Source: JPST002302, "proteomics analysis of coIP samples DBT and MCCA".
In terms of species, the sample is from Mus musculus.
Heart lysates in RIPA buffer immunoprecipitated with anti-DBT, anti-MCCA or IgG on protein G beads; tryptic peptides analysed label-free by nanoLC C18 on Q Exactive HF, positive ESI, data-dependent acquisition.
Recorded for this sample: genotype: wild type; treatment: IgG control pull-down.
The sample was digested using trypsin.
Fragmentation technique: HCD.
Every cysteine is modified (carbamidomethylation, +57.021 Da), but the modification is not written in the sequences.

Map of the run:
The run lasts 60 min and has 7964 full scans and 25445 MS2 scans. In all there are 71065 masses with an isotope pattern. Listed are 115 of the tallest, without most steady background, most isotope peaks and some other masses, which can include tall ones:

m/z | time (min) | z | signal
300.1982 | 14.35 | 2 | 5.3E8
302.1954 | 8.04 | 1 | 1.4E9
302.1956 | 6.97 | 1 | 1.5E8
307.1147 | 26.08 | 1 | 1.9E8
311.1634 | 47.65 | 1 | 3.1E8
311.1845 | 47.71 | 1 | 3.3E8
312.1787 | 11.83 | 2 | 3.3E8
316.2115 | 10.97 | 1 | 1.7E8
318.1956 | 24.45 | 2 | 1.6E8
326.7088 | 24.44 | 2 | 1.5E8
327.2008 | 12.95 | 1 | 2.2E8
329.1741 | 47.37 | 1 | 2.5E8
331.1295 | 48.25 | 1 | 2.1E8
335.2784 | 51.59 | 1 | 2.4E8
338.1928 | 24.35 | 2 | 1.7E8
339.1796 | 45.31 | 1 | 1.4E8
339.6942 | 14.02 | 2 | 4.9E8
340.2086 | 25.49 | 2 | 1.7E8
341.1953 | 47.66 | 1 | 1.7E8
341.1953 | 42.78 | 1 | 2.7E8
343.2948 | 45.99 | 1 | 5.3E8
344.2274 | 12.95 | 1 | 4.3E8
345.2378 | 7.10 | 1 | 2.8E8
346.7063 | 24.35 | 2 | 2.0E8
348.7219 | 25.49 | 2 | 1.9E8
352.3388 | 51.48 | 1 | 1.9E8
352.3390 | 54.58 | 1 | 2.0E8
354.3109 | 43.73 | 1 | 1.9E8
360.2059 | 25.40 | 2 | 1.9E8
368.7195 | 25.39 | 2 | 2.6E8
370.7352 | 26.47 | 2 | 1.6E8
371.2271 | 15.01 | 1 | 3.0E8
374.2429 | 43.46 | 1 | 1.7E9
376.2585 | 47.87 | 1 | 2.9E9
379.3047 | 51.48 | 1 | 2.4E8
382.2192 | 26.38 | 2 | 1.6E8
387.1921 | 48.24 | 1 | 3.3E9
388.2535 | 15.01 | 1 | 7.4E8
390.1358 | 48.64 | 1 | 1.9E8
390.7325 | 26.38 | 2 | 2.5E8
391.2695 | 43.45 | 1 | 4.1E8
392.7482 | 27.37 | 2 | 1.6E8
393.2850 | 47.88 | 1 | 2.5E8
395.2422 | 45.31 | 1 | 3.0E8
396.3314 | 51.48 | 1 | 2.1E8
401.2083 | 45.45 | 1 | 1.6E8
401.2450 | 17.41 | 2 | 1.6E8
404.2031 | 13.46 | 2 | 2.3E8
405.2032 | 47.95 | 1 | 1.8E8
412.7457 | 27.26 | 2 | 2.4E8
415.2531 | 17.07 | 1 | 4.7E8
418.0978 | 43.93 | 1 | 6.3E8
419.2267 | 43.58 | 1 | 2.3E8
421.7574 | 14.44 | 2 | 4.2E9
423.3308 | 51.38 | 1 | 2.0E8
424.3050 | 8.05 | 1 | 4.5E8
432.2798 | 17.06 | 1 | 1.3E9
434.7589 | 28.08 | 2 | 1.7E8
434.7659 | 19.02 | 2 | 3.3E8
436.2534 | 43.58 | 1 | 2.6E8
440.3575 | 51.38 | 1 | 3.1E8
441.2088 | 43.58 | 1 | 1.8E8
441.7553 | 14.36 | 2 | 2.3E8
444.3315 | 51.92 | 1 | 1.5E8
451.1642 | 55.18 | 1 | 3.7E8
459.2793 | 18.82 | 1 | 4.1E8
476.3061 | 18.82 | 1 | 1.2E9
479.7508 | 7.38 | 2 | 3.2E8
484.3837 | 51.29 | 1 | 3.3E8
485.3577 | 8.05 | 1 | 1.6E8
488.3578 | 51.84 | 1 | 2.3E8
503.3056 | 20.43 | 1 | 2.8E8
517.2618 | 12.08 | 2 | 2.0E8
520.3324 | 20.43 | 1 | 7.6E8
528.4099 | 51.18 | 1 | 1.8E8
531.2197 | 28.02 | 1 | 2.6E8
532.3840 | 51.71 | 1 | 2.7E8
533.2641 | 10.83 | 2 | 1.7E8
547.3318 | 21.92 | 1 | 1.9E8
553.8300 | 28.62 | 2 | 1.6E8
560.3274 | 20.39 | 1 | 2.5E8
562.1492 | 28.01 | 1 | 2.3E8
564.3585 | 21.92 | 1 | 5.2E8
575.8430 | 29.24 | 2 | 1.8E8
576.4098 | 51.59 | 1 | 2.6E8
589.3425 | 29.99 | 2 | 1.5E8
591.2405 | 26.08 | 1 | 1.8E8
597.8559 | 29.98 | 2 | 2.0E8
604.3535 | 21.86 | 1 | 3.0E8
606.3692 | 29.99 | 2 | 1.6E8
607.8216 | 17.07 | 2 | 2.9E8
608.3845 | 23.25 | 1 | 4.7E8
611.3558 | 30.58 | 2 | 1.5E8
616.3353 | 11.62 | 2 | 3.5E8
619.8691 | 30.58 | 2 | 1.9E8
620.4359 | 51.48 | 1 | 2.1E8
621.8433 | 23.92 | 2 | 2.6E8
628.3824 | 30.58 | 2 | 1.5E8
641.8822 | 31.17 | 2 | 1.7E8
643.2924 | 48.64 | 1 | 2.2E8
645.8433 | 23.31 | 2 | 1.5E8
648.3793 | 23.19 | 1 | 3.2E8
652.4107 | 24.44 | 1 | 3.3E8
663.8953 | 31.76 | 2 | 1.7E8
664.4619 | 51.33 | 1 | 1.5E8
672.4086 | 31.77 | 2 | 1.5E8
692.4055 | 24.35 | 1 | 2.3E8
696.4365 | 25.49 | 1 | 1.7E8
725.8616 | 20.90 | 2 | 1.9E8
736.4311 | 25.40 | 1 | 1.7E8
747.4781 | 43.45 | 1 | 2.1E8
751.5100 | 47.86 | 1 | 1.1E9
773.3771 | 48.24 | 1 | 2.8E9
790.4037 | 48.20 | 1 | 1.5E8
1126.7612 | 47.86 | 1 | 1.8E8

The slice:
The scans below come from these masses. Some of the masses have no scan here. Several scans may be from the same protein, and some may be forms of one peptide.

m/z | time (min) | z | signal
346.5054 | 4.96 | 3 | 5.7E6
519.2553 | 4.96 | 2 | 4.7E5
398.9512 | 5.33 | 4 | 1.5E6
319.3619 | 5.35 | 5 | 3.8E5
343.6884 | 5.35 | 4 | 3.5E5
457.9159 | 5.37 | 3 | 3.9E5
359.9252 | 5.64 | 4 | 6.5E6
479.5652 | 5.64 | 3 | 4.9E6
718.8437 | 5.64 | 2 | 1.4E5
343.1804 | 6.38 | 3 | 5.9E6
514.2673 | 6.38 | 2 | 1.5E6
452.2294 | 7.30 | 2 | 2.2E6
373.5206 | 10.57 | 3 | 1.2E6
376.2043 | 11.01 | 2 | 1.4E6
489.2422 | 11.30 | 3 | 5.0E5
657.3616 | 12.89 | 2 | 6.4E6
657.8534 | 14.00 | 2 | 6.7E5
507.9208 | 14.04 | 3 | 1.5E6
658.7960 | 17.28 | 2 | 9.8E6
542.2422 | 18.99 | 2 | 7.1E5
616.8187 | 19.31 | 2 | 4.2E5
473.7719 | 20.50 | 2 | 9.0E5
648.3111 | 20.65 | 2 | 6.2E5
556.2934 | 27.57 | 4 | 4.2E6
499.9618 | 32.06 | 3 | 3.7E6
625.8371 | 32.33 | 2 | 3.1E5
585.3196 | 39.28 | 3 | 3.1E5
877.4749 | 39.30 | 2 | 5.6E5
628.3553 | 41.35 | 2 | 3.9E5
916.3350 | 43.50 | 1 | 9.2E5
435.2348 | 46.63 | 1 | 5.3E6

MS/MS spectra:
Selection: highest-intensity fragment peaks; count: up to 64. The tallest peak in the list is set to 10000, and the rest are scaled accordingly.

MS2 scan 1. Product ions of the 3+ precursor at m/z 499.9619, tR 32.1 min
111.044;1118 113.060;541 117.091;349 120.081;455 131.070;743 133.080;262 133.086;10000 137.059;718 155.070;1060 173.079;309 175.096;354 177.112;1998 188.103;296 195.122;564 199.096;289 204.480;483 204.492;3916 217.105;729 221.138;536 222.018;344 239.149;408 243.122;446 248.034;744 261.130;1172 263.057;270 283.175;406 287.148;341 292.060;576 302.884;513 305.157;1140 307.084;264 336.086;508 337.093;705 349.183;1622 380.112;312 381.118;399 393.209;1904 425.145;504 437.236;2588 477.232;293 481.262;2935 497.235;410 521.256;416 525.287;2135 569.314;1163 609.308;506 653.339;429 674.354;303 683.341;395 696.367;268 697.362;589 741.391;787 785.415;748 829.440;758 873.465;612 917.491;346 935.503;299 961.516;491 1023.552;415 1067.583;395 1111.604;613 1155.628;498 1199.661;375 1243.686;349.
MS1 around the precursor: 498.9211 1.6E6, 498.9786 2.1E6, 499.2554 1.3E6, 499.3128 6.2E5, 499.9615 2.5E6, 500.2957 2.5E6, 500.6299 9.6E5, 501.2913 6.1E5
Interpretation: no peptide assigned

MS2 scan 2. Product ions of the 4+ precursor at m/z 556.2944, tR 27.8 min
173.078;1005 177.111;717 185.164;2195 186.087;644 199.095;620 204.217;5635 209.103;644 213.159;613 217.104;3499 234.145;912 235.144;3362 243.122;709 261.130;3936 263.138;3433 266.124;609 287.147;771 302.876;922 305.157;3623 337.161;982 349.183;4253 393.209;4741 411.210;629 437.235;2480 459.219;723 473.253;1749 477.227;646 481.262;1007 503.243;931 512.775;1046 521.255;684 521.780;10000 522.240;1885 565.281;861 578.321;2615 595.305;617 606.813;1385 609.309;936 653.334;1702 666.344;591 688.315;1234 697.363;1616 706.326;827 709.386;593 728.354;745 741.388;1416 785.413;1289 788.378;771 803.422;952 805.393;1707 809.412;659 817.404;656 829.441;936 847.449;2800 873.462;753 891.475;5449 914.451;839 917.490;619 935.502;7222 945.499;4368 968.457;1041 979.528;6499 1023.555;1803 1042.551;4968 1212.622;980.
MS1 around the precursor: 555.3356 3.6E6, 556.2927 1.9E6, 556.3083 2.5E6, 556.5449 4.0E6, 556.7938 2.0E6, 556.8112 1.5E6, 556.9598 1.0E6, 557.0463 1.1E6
Interpretation: none found

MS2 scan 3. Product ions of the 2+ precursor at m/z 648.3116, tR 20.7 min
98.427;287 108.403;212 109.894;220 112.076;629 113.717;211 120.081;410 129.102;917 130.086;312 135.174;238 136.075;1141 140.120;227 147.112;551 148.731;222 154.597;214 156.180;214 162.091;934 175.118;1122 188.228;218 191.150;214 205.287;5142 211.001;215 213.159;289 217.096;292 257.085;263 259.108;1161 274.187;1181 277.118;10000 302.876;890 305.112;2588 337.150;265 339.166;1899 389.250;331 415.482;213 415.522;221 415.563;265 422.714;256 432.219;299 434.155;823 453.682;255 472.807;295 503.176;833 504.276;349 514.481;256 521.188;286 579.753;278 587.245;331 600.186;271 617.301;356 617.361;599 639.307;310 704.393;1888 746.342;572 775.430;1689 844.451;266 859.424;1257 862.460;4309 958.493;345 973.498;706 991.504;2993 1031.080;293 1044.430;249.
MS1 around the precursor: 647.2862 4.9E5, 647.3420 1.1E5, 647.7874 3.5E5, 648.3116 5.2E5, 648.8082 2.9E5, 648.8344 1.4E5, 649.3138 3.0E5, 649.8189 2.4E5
Interpretation: (+26.02)-DYESASLTEVR
Estimated confidence: likely
Protein: Alpha-actinin-2 (Actn2, Q9JI91), if the peptide is right
Fragment matches:
136.075: Imm-Y
175.118: y1
274.187: y2
277.118: a2
305.112: b2
434.155: b3
503.176: b4-H2O
504.276: y4
521.188: b4
617.361: y5
639.307: prec-H2O²⁺
704.393: y6
775.430: y7
844.451: y8-H2O
862.460: y8
973.498: y9-H2O
991.504: y9

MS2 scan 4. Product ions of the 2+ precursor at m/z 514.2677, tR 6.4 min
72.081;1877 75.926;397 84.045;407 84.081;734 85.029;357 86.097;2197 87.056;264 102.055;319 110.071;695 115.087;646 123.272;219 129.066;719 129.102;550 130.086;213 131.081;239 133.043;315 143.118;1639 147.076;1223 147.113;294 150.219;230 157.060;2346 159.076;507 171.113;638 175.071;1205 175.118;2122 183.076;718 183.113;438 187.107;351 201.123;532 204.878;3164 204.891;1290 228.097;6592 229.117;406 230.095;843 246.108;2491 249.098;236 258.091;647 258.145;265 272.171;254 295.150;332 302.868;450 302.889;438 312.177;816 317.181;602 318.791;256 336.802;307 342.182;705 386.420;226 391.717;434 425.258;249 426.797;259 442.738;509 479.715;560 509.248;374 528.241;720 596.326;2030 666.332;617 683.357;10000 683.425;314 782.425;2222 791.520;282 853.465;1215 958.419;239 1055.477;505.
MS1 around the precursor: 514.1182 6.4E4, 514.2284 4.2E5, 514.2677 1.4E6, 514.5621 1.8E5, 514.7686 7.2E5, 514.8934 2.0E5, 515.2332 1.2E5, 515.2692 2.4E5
Interpretation: SSAVSGNLHR
Estimated confidence: near certain
Protein: Plakophilin-2 (Pkp2, Q9CQ73)
Fragment matches:
72.081: Imm-V
86.097: Imm-L/I
87.056: Imm-N
110.071: Imm-H
131.081: int(SA-CO)
143.118: int(AV-CO)
147.076: a2
157.060: b2-H2O
159.076: int(SA)
171.113: int(AV)
175.071: b2
175.118: y1
187.107: int(VS)
228.097: b3-H2O
246.108: b3
258.145: int(SAV)
295.150: y2-NH3
312.177: y2
342.182: y6²⁺
391.717: y7²⁺
425.258: y3
596.326: y5
666.332: y6-NH3
683.357: y6
782.425: y7
853.465: y8

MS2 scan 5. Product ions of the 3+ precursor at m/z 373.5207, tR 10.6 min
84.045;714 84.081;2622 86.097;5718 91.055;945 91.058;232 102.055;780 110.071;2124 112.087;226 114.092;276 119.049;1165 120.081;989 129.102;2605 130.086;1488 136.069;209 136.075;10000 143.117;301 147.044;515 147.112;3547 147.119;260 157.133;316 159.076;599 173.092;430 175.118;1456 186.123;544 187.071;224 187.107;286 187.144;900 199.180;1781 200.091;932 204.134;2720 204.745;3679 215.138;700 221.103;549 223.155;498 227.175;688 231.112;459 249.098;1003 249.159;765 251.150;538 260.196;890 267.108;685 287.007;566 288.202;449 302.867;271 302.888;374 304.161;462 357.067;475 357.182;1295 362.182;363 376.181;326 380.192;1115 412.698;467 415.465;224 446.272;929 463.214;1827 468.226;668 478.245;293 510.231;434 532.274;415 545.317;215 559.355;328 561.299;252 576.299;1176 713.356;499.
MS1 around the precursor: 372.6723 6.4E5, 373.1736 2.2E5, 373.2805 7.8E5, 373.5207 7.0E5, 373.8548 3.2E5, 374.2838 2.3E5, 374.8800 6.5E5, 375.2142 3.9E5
Interpretation: YLEHLSGDGK
Estimated confidence: near certain
Protein: ATP-dependent 6-phosphofructokinase, platelet type (Pfkp, Q9WUA3)
Fragment matches:
84.045: Imm-E-H2O
84.081: Imm-K-NH3
86.097: Imm-L/I
102.055: Imm-E
110.071: Imm-H
129.102: y1-H2O
130.086: y1-NH3
136.075: Imm-Y
147.112: y1
186.123: y2-H2O
187.107: y2-NH3
204.134: y2
223.155: int(HL-CO)
249.098: int(EH-H2O)
249.159: a2
251.150: int(HL)
267.108: int(EH)
357.182: y7²⁺
362.182: int(LEH-H2O)
376.181: y4
380.192: int(LEH)
412.698: y8-H2O²⁺
463.214: y5
478.245: y9²⁺
576.299: y6
713.356: y7

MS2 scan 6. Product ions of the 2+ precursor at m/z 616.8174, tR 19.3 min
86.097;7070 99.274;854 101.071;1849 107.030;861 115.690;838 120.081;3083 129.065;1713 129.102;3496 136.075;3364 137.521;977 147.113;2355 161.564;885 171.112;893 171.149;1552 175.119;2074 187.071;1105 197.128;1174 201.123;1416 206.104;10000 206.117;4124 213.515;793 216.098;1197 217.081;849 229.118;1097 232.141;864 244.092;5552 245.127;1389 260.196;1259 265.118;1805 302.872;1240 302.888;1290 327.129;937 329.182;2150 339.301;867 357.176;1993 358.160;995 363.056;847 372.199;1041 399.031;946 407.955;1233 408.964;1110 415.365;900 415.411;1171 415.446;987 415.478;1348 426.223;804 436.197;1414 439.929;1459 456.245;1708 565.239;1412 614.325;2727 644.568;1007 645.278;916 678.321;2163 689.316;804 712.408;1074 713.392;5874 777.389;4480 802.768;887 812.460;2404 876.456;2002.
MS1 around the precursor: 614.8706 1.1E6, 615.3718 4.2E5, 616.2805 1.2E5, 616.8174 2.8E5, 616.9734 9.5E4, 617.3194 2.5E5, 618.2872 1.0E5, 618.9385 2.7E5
Interpretation: GADLVVIEGM(+15.99)GR
Estimated confidence: near certain
Protein: 4'-phosphopantetheine phosphatase (Pank4, Q80YV4)
Fragment matches:
86.097: Imm-L/I
101.071: a2
129.065: b2
175.119: y1
216.098: a3
232.141: y2
244.092: b3
329.182: a4
357.176: b4
372.199: y4-CH4SO
436.197: y4
456.245: b5
565.239: y5
614.325: y6-CH4SO
678.321: y6
713.392: y7-CH4SO
777.389: y7
812.460: y8-CH4SO
876.456: y8

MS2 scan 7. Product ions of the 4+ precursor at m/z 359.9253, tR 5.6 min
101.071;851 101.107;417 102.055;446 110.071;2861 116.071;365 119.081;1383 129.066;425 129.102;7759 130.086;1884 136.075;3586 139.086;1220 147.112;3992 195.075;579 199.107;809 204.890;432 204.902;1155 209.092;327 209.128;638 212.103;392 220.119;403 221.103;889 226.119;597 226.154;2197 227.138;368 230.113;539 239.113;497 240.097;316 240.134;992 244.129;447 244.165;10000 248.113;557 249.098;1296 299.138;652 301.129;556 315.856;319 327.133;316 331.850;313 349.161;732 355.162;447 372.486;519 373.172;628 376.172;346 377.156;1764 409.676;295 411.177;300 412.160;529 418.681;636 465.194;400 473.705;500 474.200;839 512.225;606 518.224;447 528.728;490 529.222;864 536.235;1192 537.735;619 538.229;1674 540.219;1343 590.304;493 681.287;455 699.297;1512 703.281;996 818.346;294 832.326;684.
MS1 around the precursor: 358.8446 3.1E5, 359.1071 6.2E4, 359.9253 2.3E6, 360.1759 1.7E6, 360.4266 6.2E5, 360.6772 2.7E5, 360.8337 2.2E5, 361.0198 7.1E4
Interpretation: TQQHYYEKDPK
Estimated confidence: very likely
Protein: Glycogen phosphorylase, muscle form (Pygm, Q9WUB3)
Fragment matches:
101.071: Imm-Q
101.107: Imm-K
102.055: Imm-E
110.071: Imm-H
129.102: y1-H2O
130.086: y1-NH3
136.075: Imm-Y
147.112: y1
212.103: b2-H2O
226.154: y2-H2O
227.138: y2-NH3
230.113: b2
239.113: b4-H2O²⁺
244.165: y2
355.162: int(EKD-H2O)
373.172: int(EKD)
411.177: b6²⁺
536.235: int(YEKD)

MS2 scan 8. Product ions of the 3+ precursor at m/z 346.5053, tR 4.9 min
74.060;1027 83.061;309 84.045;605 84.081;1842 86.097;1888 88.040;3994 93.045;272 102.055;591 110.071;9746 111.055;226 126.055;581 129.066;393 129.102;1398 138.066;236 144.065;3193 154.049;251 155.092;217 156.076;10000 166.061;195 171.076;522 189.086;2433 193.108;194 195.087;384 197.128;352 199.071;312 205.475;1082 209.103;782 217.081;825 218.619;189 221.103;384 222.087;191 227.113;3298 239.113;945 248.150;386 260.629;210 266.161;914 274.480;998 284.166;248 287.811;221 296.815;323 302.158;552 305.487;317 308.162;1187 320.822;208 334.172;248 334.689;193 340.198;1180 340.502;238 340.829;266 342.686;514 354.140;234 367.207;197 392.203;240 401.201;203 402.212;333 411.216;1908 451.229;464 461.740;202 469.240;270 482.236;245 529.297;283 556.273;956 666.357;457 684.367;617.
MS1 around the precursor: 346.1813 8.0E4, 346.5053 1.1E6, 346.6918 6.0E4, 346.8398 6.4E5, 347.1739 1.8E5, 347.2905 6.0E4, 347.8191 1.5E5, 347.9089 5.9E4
Interpretation: DTHKSEIAH
Estimated confidence: near certain
Protein: Albumin (ALB, P02769, Bos taurus), a common contaminant
Fragment matches:
74.060: Imm-T
84.045: Imm-E-H2O
84.081: Imm-K-NH3
86.097: Imm-L/I
88.040: a1
102.055: Imm-E
110.071: Imm-H
138.066: y1-H2O
156.076: y1
189.086: a2
199.071: b2-H2O
209.103: y2-H2O
217.081: b2
221.103: int(TH-H2O)
227.113: y2
239.113: int(TH)
266.161: int(HK)
274.480: y7³⁺
308.162: y8³⁺
334.172: y6-NH3²⁺
340.198: y3
340.502: prec-H2O³⁺
340.829: prec-NH3³⁺
342.686: y6²⁺
354.140: b3
367.207: int(THK)
401.201: int(SEIA)
402.212: y7-H2O²⁺
411.216: y7²⁺
451.229: y4-H2O
461.740: y8²⁺
469.240: y4
482.236: b4
556.273: y5
666.357: y6-H2O
684.367: y6

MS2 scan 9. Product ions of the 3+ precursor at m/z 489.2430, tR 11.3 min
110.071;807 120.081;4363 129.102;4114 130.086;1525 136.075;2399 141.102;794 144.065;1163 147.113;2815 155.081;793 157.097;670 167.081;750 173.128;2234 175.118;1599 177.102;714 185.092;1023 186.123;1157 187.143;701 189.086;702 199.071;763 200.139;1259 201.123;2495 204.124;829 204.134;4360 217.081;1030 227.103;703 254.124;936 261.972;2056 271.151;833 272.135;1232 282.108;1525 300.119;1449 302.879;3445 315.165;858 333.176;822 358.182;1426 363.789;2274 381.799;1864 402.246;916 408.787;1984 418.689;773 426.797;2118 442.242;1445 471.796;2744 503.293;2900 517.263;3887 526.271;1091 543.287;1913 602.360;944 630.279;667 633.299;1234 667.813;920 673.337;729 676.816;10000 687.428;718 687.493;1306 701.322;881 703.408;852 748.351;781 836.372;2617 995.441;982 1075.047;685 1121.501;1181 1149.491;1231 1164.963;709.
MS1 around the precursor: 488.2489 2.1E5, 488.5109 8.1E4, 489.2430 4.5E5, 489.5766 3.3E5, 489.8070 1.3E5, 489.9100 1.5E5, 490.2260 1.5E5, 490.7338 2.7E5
Interpretation: ISNRP(+15.99)AFM(+15.99)PSEGK
Estimated confidence: likely
Protein: Alpha-actinin-2 (Actn2, Q9JI91), if the peptide is right
Fragment matches:
120.081: Imm-F
129.102: y1-H2O
130.086: y1-NH3
147.113: y1
173.128: a2
186.123: y2-H2O
201.123: b2
204.134: y2
315.165: b3
333.176: y3
358.182: int(SNR)
517.263: y5
633.299: y11²⁺
667.813: y12-H2O²⁺
676.816: y12²⁺
995.441: y9

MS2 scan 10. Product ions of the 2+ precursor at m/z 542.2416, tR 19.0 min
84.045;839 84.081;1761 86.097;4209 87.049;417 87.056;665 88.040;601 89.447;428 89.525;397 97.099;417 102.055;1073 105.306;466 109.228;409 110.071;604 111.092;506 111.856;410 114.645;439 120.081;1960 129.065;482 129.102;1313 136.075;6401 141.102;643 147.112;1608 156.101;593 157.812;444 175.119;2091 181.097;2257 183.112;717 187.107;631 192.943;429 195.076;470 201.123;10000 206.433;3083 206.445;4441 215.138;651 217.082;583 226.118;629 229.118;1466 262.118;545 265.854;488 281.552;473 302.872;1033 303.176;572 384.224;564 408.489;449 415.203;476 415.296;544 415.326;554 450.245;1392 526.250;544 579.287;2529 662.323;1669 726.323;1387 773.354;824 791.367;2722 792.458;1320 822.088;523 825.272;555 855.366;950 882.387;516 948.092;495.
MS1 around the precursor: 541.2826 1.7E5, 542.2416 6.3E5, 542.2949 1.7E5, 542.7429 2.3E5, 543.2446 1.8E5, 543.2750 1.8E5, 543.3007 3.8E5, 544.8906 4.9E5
Interpretation: DLEM(+15.99)Q(+0.98)FQR
Estimated confidence: near certain
Protein: Carnitine O-palmitoyltransferase 1, muscle isoform (Cpt1b, Q924X2)
Fragment matches:
84.045: Imm-E-H2O
86.097: Imm-L/I
88.040: a1
102.055: Imm-E
120.081: Imm-F
175.119: y1
201.123: a2
229.118: b2
303.176: y2
450.245: y3
579.287: y4
662.323: y5-CH4SO
726.323: y5
791.367: y6-CH4SO
855.366: y6

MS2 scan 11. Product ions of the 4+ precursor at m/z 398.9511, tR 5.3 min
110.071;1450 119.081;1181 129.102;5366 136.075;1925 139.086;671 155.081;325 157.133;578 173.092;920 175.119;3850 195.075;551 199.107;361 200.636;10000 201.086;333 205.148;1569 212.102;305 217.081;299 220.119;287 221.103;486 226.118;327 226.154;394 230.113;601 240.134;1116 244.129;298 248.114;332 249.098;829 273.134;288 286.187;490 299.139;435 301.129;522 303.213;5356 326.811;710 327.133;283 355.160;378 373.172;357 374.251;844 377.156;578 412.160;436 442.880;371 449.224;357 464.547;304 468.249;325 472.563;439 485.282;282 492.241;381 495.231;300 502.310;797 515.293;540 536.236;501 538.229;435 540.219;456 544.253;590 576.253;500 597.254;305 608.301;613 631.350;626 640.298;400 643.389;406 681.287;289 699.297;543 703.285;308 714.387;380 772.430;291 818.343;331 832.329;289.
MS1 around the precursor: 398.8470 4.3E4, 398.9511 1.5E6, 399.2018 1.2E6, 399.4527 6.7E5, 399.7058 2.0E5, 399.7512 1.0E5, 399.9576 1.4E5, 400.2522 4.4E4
Interpretation: TQQHYYEKDPKR
Estimated confidence: near certain
Protein: Glycogen phosphorylase, muscle form (Pygm, Q9WUB3)
Fragment matches:
110.071: Imm-H
136.075: Imm-Y
175.119: y1
200.636: y3²⁺
212.102: b2-H2O
226.154: int(PK)
230.113: b2
244.129: int(KD)
273.134: int(HY-CO)
286.187: y2-NH3
299.139: int(YY-CO)
301.129: int(HY)
303.213: y2
327.133: int(YY)
355.160: int(EKD-H2O)
373.172: int(EKD)
468.249: y7²⁺
495.231: b4
515.293: y4
536.236: int(YEKD)
643.389: y5
772.430: y6

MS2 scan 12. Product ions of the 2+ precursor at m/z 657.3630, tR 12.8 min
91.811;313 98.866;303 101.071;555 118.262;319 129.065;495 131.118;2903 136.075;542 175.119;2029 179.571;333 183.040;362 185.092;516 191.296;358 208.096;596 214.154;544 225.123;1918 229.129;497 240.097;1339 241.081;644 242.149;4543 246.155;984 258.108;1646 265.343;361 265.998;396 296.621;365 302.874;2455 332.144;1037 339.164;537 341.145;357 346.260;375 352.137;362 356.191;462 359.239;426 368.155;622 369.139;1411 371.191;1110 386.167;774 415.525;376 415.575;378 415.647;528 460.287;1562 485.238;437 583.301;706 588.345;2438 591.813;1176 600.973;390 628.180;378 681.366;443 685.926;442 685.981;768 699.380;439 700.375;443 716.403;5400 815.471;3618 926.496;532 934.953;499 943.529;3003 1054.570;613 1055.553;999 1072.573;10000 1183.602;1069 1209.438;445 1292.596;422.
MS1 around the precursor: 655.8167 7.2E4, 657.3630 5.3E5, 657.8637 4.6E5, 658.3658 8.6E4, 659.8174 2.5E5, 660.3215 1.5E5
Interpretation: IQEQVQQTLAR
Estimated confidence: near certain
Protein: Plakophilin-2 (Pkp2, Q9CQ73)
Fragment matches:
101.071: Imm-Q
175.119: y1
214.154: a2
225.123: b2-NH3
229.129: y2-NH3
240.097: int(QE-H2O)
242.149: b2
246.155: y2
258.108: int(QE)
356.191: int(QVQ)
359.239: y3
368.155: int(QEQ-H2O)
371.191: b3
386.167: int(QEQ)
460.287: y4
485.238: int(QEQV)
588.345: y5
591.813: y10-H2O²⁺
699.380: y6-NH3
716.403: y6
815.471: y7
926.496: y8-NH3
943.529: y8
1054.570: y9-H2O
1055.553: y9-NH3
1072.573: y9
1183.602: y10-NH3

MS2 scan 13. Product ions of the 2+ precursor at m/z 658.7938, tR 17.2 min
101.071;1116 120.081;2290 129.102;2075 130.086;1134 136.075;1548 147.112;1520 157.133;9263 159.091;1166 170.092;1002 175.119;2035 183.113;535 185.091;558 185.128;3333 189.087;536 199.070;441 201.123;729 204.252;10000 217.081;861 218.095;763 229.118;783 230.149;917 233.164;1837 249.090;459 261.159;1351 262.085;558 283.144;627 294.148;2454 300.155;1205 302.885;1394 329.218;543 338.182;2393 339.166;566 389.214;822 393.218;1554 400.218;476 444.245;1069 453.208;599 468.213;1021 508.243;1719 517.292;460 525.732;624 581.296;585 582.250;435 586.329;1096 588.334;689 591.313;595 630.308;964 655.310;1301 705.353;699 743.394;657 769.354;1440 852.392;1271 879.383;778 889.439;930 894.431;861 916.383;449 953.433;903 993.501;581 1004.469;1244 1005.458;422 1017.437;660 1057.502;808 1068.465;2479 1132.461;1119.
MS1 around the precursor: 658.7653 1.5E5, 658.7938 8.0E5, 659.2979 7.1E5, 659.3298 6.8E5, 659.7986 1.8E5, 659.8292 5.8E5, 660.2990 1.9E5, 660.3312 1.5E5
Interpretation: ALDTM(+15.99)NFDVM(+15.99)K
Estimated confidence: near certain
Protein: Polyadenylate-binding protein (Pabpc4, Q6PHQ9)
Fragment matches:
120.081: Imm-F
129.102: y1-H2O
130.086: y1-NH3
147.112: y1
157.133: a2
185.128: b2
230.149: y2-CH4SO
294.148: y2
300.155: b3
329.218: y3-CH4SO
393.218: y3
444.245: y4-CH4SO
508.243: y4
591.313: y5-CH4SO
655.310: y5
705.353: y6-CH4SO
769.354: y6
852.392: y7-CH4SO
916.383: y7
953.433: y8-CH4SO
1017.437: y8
1068.465: y9-CH4SO
1132.461: y9

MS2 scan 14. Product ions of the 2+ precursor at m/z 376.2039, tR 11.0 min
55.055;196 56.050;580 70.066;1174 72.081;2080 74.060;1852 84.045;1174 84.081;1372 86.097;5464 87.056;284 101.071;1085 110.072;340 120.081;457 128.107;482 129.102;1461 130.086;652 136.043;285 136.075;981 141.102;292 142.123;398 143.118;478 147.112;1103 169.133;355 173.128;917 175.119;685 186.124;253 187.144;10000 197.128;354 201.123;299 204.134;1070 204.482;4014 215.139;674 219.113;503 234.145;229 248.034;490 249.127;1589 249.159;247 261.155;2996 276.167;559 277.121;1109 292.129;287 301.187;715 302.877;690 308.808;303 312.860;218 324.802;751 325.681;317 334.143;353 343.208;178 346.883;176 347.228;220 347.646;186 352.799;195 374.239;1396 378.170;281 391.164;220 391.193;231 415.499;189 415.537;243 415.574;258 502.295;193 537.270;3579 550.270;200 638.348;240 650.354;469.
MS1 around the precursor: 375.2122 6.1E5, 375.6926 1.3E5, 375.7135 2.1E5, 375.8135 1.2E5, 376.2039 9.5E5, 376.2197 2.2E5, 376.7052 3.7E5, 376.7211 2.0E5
Interpretation: TIM(+31.99)IGGK
Estimated confidence: very likely
Protein: Glycogen phosphorylase, muscle form (Pygm, Q9WUB3)
Fragment matches:
74.060: a1
84.081: Imm-K-NH3
86.097: Imm-L/I
129.102: y1-H2O
130.086: y1-NH3
147.112: y1
186.124: y2-H2O
187.144: a2
197.128: b2-H2O
204.134: y2
215.139: b2
249.127: int(IM(+31.99)-CO)
261.155: y3
277.121: int(IM(+31.99))
325.681: y6²⁺
334.143: int(M(+31.99)IG)
374.239: y4
378.170: b3
391.164: int(M(+31.99)IGG)
537.270: y5
650.354: y6

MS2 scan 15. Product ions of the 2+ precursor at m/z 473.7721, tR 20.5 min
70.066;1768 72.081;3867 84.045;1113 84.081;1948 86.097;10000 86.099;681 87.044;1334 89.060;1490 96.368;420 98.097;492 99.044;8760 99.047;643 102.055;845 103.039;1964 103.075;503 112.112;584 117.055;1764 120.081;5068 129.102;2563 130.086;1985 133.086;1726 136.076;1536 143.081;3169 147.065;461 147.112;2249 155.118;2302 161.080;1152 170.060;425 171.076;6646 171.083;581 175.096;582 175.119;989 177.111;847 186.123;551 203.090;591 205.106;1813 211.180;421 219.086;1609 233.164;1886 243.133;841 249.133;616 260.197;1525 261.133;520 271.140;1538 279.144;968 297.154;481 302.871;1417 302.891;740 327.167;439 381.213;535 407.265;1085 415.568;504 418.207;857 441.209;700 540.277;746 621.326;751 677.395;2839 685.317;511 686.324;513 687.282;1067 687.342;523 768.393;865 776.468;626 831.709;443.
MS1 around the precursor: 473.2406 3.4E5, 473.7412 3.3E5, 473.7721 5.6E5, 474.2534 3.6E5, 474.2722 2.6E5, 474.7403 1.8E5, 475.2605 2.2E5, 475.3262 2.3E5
Interpretation: (+26.02)-SGVGNVFIK
Estimated confidence: very likely
Protein: Polyadenylate-binding protein (Pabpc4, Q6PHQ9)
Fragment matches:
72.081: Imm-V
84.081: Imm-K-NH3
86.097: Imm-L/I
120.081: Imm-F
129.102: y1-H2O
130.086: y1-NH3
143.081: a2
147.112: y1
171.076: b2
260.197: y2
271.140: int(VGN)
327.167: b4
407.265: y3
418.207: int(GNVF)
441.209: b5
540.277: b6
677.395: y6
687.342: b7
776.468: y7

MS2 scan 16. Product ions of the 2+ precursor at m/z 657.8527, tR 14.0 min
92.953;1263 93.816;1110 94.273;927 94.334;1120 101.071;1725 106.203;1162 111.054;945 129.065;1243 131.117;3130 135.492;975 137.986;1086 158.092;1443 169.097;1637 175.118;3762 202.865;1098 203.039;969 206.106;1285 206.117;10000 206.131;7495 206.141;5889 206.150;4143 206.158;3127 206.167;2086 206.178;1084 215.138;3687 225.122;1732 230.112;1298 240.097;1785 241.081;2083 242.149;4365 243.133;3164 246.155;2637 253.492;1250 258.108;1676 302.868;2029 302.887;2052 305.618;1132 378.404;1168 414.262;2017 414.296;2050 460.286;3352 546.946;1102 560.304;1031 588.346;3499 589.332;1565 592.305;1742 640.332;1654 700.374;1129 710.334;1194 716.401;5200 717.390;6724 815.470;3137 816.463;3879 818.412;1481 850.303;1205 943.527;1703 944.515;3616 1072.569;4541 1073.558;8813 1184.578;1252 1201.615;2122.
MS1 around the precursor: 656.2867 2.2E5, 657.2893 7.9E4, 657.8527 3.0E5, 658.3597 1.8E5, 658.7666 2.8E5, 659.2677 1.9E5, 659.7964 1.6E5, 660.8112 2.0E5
Interpretation: IQEQVQ(+0.98)QTLAR
Estimated confidence: toss-up
Next best: IQEQVQQ(+0.98)TLAR - long shot; IQEQ(+0.98)VQQTLAR - long shot
Protein: Plakophilin-2 (Pkp2, Q9CQ73)
Fragment matches, taking the likeliest candidate:
101.071: Imm-Q
158.092: y1-NH3
175.118: y1
225.122: b2-NH3
242.149: b2
246.155: y2
460.286: y4
588.346: y5
592.305: y10-H2O²⁺
710.334: b6-NH3
717.390: y6
816.463: y7
944.515: y8
1073.558: y9
1184.578: y10-NH3
1201.615: y10

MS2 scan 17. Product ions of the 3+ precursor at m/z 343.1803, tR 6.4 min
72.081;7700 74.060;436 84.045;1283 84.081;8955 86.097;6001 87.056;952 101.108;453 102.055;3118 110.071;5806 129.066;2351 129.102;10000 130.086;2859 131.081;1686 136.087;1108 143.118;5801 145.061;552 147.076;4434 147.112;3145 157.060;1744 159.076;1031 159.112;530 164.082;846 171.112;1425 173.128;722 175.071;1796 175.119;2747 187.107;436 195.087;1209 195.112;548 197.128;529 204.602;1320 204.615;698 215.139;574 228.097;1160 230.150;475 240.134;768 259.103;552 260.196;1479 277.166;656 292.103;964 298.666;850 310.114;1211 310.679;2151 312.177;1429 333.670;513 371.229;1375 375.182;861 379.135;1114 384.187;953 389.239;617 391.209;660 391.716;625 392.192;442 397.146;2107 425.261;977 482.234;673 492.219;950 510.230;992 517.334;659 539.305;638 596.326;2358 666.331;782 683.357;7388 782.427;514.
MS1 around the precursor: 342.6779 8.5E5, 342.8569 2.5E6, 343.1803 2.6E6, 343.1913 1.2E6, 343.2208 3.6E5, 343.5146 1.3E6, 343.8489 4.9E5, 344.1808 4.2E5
Same neutral mass as scan 4, in a different charge state and at about the same time. Shared peaks include scan 4's b2, y1, y2, y3, y5, y6, y7 and y7²⁺.
Interpretation: SSAVSGNLHR
Estimated confidence: near certain
Protein: Plakophilin-2 (Pkp2, Q9CQ73)
Fragment matches:
72.081: Imm-V
86.097: Imm-L/I
87.056: Imm-N
110.071: Imm-H
147.076: a2
157.060: b2-H2O
175.071: b2
175.119: y1
228.097: b3-H2O
259.103: int(SGN)
298.666: y5²⁺
312.177: y2
333.670: y6-NH3²⁺
391.716: y7²⁺
425.261: y3
539.305: y4
596.326: y5
666.331: y6-NH3
683.357: y6
782.427: y7
Likely interfering peptide: HGDSLKEIK, 3+, precursor 342.86. Ions: y1 147.112, b2 195.087, y2 260.196, b3 310.114, y3 389.239, b4 397.146, b5 510.230, y4 517.334

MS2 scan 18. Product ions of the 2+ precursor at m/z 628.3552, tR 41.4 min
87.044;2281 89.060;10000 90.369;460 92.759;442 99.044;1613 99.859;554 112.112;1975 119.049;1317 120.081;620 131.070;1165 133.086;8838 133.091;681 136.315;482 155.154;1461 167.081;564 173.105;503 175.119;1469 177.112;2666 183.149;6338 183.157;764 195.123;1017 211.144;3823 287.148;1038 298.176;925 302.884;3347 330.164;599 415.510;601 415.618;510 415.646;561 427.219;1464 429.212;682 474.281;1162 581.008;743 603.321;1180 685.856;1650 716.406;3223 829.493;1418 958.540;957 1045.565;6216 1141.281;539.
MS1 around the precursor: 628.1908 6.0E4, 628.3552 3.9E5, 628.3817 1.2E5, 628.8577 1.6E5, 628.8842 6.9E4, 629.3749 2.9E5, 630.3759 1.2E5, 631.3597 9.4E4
Interpretation: (+26.02)-LASELLEWIR
Estimated confidence: likely
Protein: Alpha-actinin-2 (Actn2, Q9JI91) (or a close relative), if the peptide is right
Fragment matches:
112.112: a1
175.119: y1
183.149: a2
211.144: b2
298.176: b3
330.164: int(SEL)
427.219: b4
429.212: int(LEW)
474.281: y3
603.321: y4
716.406: y5
829.493: y6
958.540: y7
1045.565: y8

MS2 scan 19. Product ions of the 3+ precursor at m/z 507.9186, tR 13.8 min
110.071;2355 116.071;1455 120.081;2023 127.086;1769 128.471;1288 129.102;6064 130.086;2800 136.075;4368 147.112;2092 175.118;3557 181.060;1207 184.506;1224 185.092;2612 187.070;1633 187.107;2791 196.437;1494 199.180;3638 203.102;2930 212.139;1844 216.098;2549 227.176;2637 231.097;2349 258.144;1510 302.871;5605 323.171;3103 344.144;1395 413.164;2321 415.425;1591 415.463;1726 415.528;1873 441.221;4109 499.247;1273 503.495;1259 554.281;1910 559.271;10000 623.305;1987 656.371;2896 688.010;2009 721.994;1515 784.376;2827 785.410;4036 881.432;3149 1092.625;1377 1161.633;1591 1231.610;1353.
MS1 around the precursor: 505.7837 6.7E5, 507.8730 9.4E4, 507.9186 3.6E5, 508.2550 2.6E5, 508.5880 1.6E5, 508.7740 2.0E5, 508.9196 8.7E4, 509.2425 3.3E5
Interpretation: ILDDPSPPQPGEEK
Estimated confidence: near certain
Protein: Carnitine O-palmitoyltransferase 1, muscle isoform (Cpt1b, Q924X2)
Fragment matches:
129.102: y1-H2O
130.086: y1-NH3
147.112: y1
199.180: a2
203.102: y3²⁺
227.176: b2
258.144: y2-H2O
323.171: int(PPQ)
344.144: int(LDD)
413.164: int(PGEE)
441.221: y8²⁺
554.281: b5
559.271: y5
623.305: b6-H2O
784.376: y7
881.432: y8

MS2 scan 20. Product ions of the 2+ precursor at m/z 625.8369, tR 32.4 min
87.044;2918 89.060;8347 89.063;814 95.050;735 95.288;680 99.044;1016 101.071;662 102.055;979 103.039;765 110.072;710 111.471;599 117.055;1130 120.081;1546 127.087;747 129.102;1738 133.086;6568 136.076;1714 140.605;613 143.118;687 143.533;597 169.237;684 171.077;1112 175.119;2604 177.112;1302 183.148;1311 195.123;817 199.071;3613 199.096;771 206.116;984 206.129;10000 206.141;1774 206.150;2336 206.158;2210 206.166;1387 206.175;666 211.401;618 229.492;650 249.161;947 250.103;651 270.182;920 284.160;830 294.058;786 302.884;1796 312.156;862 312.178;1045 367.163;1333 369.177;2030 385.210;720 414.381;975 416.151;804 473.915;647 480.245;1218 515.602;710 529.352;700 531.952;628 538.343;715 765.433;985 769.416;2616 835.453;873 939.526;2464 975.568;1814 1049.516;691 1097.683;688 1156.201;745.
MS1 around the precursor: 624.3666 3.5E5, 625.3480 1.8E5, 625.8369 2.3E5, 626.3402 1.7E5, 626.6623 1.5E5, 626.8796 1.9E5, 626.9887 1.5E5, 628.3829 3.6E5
Interpretation: (+26.02)-DGLGLCALIHR
Estimated confidence: likely
Protein: Alpha-actinin-2 (Actn2, Q9JI91), if the peptide is right
Fragment matches:
110.072: Imm-H
171.077: a2
175.119: y1
199.071: b2
284.160: a3
312.156: b3
312.178: y2
369.177: b4
385.210: y6²⁺
538.343: y4
769.416: y6
939.526: y8

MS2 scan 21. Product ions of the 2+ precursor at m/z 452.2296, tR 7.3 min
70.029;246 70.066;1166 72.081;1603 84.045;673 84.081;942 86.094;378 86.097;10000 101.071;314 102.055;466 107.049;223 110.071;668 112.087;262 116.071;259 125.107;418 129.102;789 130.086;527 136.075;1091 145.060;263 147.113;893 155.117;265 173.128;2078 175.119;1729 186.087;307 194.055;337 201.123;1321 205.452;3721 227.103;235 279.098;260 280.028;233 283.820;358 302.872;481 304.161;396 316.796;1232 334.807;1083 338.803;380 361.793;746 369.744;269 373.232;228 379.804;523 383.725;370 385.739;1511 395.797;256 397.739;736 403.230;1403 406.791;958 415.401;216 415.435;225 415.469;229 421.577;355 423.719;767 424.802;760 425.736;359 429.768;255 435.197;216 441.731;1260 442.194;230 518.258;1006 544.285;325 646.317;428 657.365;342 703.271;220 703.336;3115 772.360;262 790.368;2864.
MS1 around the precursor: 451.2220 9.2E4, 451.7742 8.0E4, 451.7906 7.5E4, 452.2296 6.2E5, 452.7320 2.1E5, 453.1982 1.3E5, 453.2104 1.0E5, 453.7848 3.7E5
Interpretation: LSGQDVER
Estimated confidence: near certain
Protein: 2-oxoglutarate dehydrogenase complex component E1 (Ogdh, Q60597)
Fragment matches:
72.081: Imm-V
84.045: Imm-E-H2O
86.097: Imm-L/I
101.071: Imm-Q
102.055: Imm-E
112.087: Imm-R-NH3
145.060: int(SG)
173.128: a2
175.119: y1
186.087: int(GQ)
201.123: b2
304.161: y2
403.230: y3
518.258: y4
646.317: y5
703.336: y6
772.360: y7-H2O
790.368: y7

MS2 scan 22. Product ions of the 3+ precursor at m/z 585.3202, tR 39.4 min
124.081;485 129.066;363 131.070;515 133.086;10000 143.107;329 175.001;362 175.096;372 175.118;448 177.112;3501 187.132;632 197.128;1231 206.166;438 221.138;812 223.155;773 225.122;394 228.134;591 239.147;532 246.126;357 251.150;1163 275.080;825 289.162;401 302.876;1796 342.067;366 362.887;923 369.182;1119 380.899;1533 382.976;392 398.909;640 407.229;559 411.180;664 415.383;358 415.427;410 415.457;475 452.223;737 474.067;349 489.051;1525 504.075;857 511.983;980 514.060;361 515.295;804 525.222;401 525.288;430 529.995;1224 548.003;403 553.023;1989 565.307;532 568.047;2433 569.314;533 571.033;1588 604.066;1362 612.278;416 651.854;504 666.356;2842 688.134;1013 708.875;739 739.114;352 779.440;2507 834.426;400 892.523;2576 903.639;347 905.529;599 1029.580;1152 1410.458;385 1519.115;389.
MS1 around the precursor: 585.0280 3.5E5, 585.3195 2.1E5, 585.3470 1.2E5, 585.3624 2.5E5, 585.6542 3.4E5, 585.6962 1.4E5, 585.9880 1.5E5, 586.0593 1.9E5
Interpretation: (-17.03)-QLLNCLHIITLYNR
Estimated confidence: near certain
Protein: Glycogen phosphorylase, muscle form (Pygm, Q9WUB3) (or a close relative)
Fragment matches:
175.118: y1
197.128: a2
225.122: b2
289.162: y2
411.180: int(CLH)
452.223: y3
515.295: y8²⁺
525.222: int(NCLH)
565.307: y4
612.278: b5
666.356: y5
708.875: y11²⁺
779.440: y6
892.523: y7
1029.580: y8

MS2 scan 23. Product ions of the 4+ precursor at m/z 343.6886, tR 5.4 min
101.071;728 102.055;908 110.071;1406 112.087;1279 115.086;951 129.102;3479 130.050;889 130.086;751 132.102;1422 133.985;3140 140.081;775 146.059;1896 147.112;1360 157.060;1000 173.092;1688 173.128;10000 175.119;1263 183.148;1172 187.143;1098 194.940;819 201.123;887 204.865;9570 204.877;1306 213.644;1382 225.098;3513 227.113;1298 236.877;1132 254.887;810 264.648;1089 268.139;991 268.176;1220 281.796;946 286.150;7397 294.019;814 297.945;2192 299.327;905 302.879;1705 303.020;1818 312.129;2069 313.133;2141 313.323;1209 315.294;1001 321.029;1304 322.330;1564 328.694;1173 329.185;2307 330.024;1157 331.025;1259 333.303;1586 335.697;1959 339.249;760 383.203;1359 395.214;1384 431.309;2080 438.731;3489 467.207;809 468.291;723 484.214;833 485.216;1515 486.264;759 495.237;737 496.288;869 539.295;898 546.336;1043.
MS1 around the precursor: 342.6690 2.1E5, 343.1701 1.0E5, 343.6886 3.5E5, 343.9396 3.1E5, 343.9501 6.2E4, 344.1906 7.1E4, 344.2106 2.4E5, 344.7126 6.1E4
Interpretation: (+42.01)-SRPLSDQDKRK
Estimated confidence: near certain
Protein: Glycogen phosphorylase, muscle form (Pygm, Q9WUB3)
Fragment matches:
101.071: Imm-Q
102.055: a1
112.087: Imm-R-NH3
129.102: y1-H2O
130.050: b1
130.086: y1-NH3
147.112: y1
268.139: b2-H2O
286.150: b2
328.694: y5-H2O²⁺
329.185: y5-NH3²⁺
383.203: b3
395.214: y6²⁺
431.309: y3
438.731: y7²⁺
468.291: a4
486.264: y8-H2O²⁺
496.288: b4
546.336: y4

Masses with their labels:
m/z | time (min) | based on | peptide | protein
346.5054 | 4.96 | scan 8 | DTHKSEIAH | ALB of Bos taurus, a contaminant
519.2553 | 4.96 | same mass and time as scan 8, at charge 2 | DTHKSEIAH | ALB of Bos taurus, a contaminant
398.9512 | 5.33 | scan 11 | TQQHYYEKDPKR | Pygm
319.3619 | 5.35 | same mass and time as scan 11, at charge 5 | TQQHYYEKDPKR | Pygm
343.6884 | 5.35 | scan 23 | (+42.01)-SRPLSDQDKRK | Pygm
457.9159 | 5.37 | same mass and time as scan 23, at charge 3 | (+42.01)-SRPLSDQDKRK | Pygm
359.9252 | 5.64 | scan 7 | TQQHYYEKDPK | Pygm
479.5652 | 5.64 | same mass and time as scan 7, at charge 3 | TQQHYYEKDPK | Pygm
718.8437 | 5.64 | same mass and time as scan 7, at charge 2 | TQQHYYEKDPK | Pygm
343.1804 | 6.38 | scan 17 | SSAVSGNLHR | Pkp2
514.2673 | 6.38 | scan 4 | SSAVSGNLHR | Pkp2
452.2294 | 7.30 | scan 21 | LSGQDVER | Ogdh
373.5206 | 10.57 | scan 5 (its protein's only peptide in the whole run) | YLEHLSGDGK | Pfkp (rests on one peptide)
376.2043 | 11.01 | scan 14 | TIM(+31.99)IGGK | Pygm
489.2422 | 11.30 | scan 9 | ISNRP(+15.99)AFM(+15.99)PSEGK (uncertain) | Actn2, if the peptide is right
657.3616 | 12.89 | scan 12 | IQEQVQQTLAR | Pkp2
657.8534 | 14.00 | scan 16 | IQEQVQ(+0.98)QTLAR (site uncertain) | Pkp2
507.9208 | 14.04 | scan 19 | ILDDPSPPQPGEEK | Cpt1b
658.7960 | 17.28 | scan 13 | ALDTM(+15.99)NFDVM(+15.99)K | Pabpc4
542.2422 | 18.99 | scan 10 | DLEM(+15.99)Q(+0.98)FQR | Cpt1b
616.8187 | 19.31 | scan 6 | GADLVVIEGM(+15.99)GR | Pank4
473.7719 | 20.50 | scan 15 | (+26.02)-SGVGNVFIK | Pabpc4
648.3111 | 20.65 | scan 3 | (+26.02)-DYESASLTEVR (uncertain) | Actn2, if the peptide is right
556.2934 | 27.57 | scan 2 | unlabelled | -
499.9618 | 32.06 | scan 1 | unlabelled | -
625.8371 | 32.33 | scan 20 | (+26.02)-DGLGLCALIHR (uncertain) | Actn2, if the peptide is right
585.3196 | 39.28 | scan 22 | (-17.03)-QLLNCLHIITLYNR | Pygm (or a close relative)
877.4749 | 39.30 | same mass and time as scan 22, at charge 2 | (-17.03)-QLLNCLHIITLYNR | Pygm (or a close relative)
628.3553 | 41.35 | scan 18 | (+26.02)-LASELLEWIR (uncertain) | Actn2 (or a close relative), if the peptide is right
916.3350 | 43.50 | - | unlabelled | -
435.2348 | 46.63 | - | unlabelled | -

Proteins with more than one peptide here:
- Scans 4, 12, 16 and 17: 2 peptides of Plakophilin-2 (Pkp2, Q9CQ73). These scans cover residues 56-66 and 70-79 of its 795 residues.
- Scans 7, 11, 14, 22 and 23: 5 peptides of Glycogen phosphorylase, muscle form (Pygm, Q9WUB3). These scans cover residues 2-12, 71-82, 577-590 and 603-609 of its 842 residues. 1 of the peptides could also come from a close relative.
- Scans 10 and 19: 2 peptides of Carnitine O-palmitoyltransferase 1, muscle isoform (Cpt1b, Q924X2). These scans cover residues 359-380 of its 772 residues.
- Scans 13 and 15: 2 peptides of Polyadenylate-binding protein (Pabpc4, Q6PHQ9). These scans cover residues 68-78 and 96-104 of its 660 residues.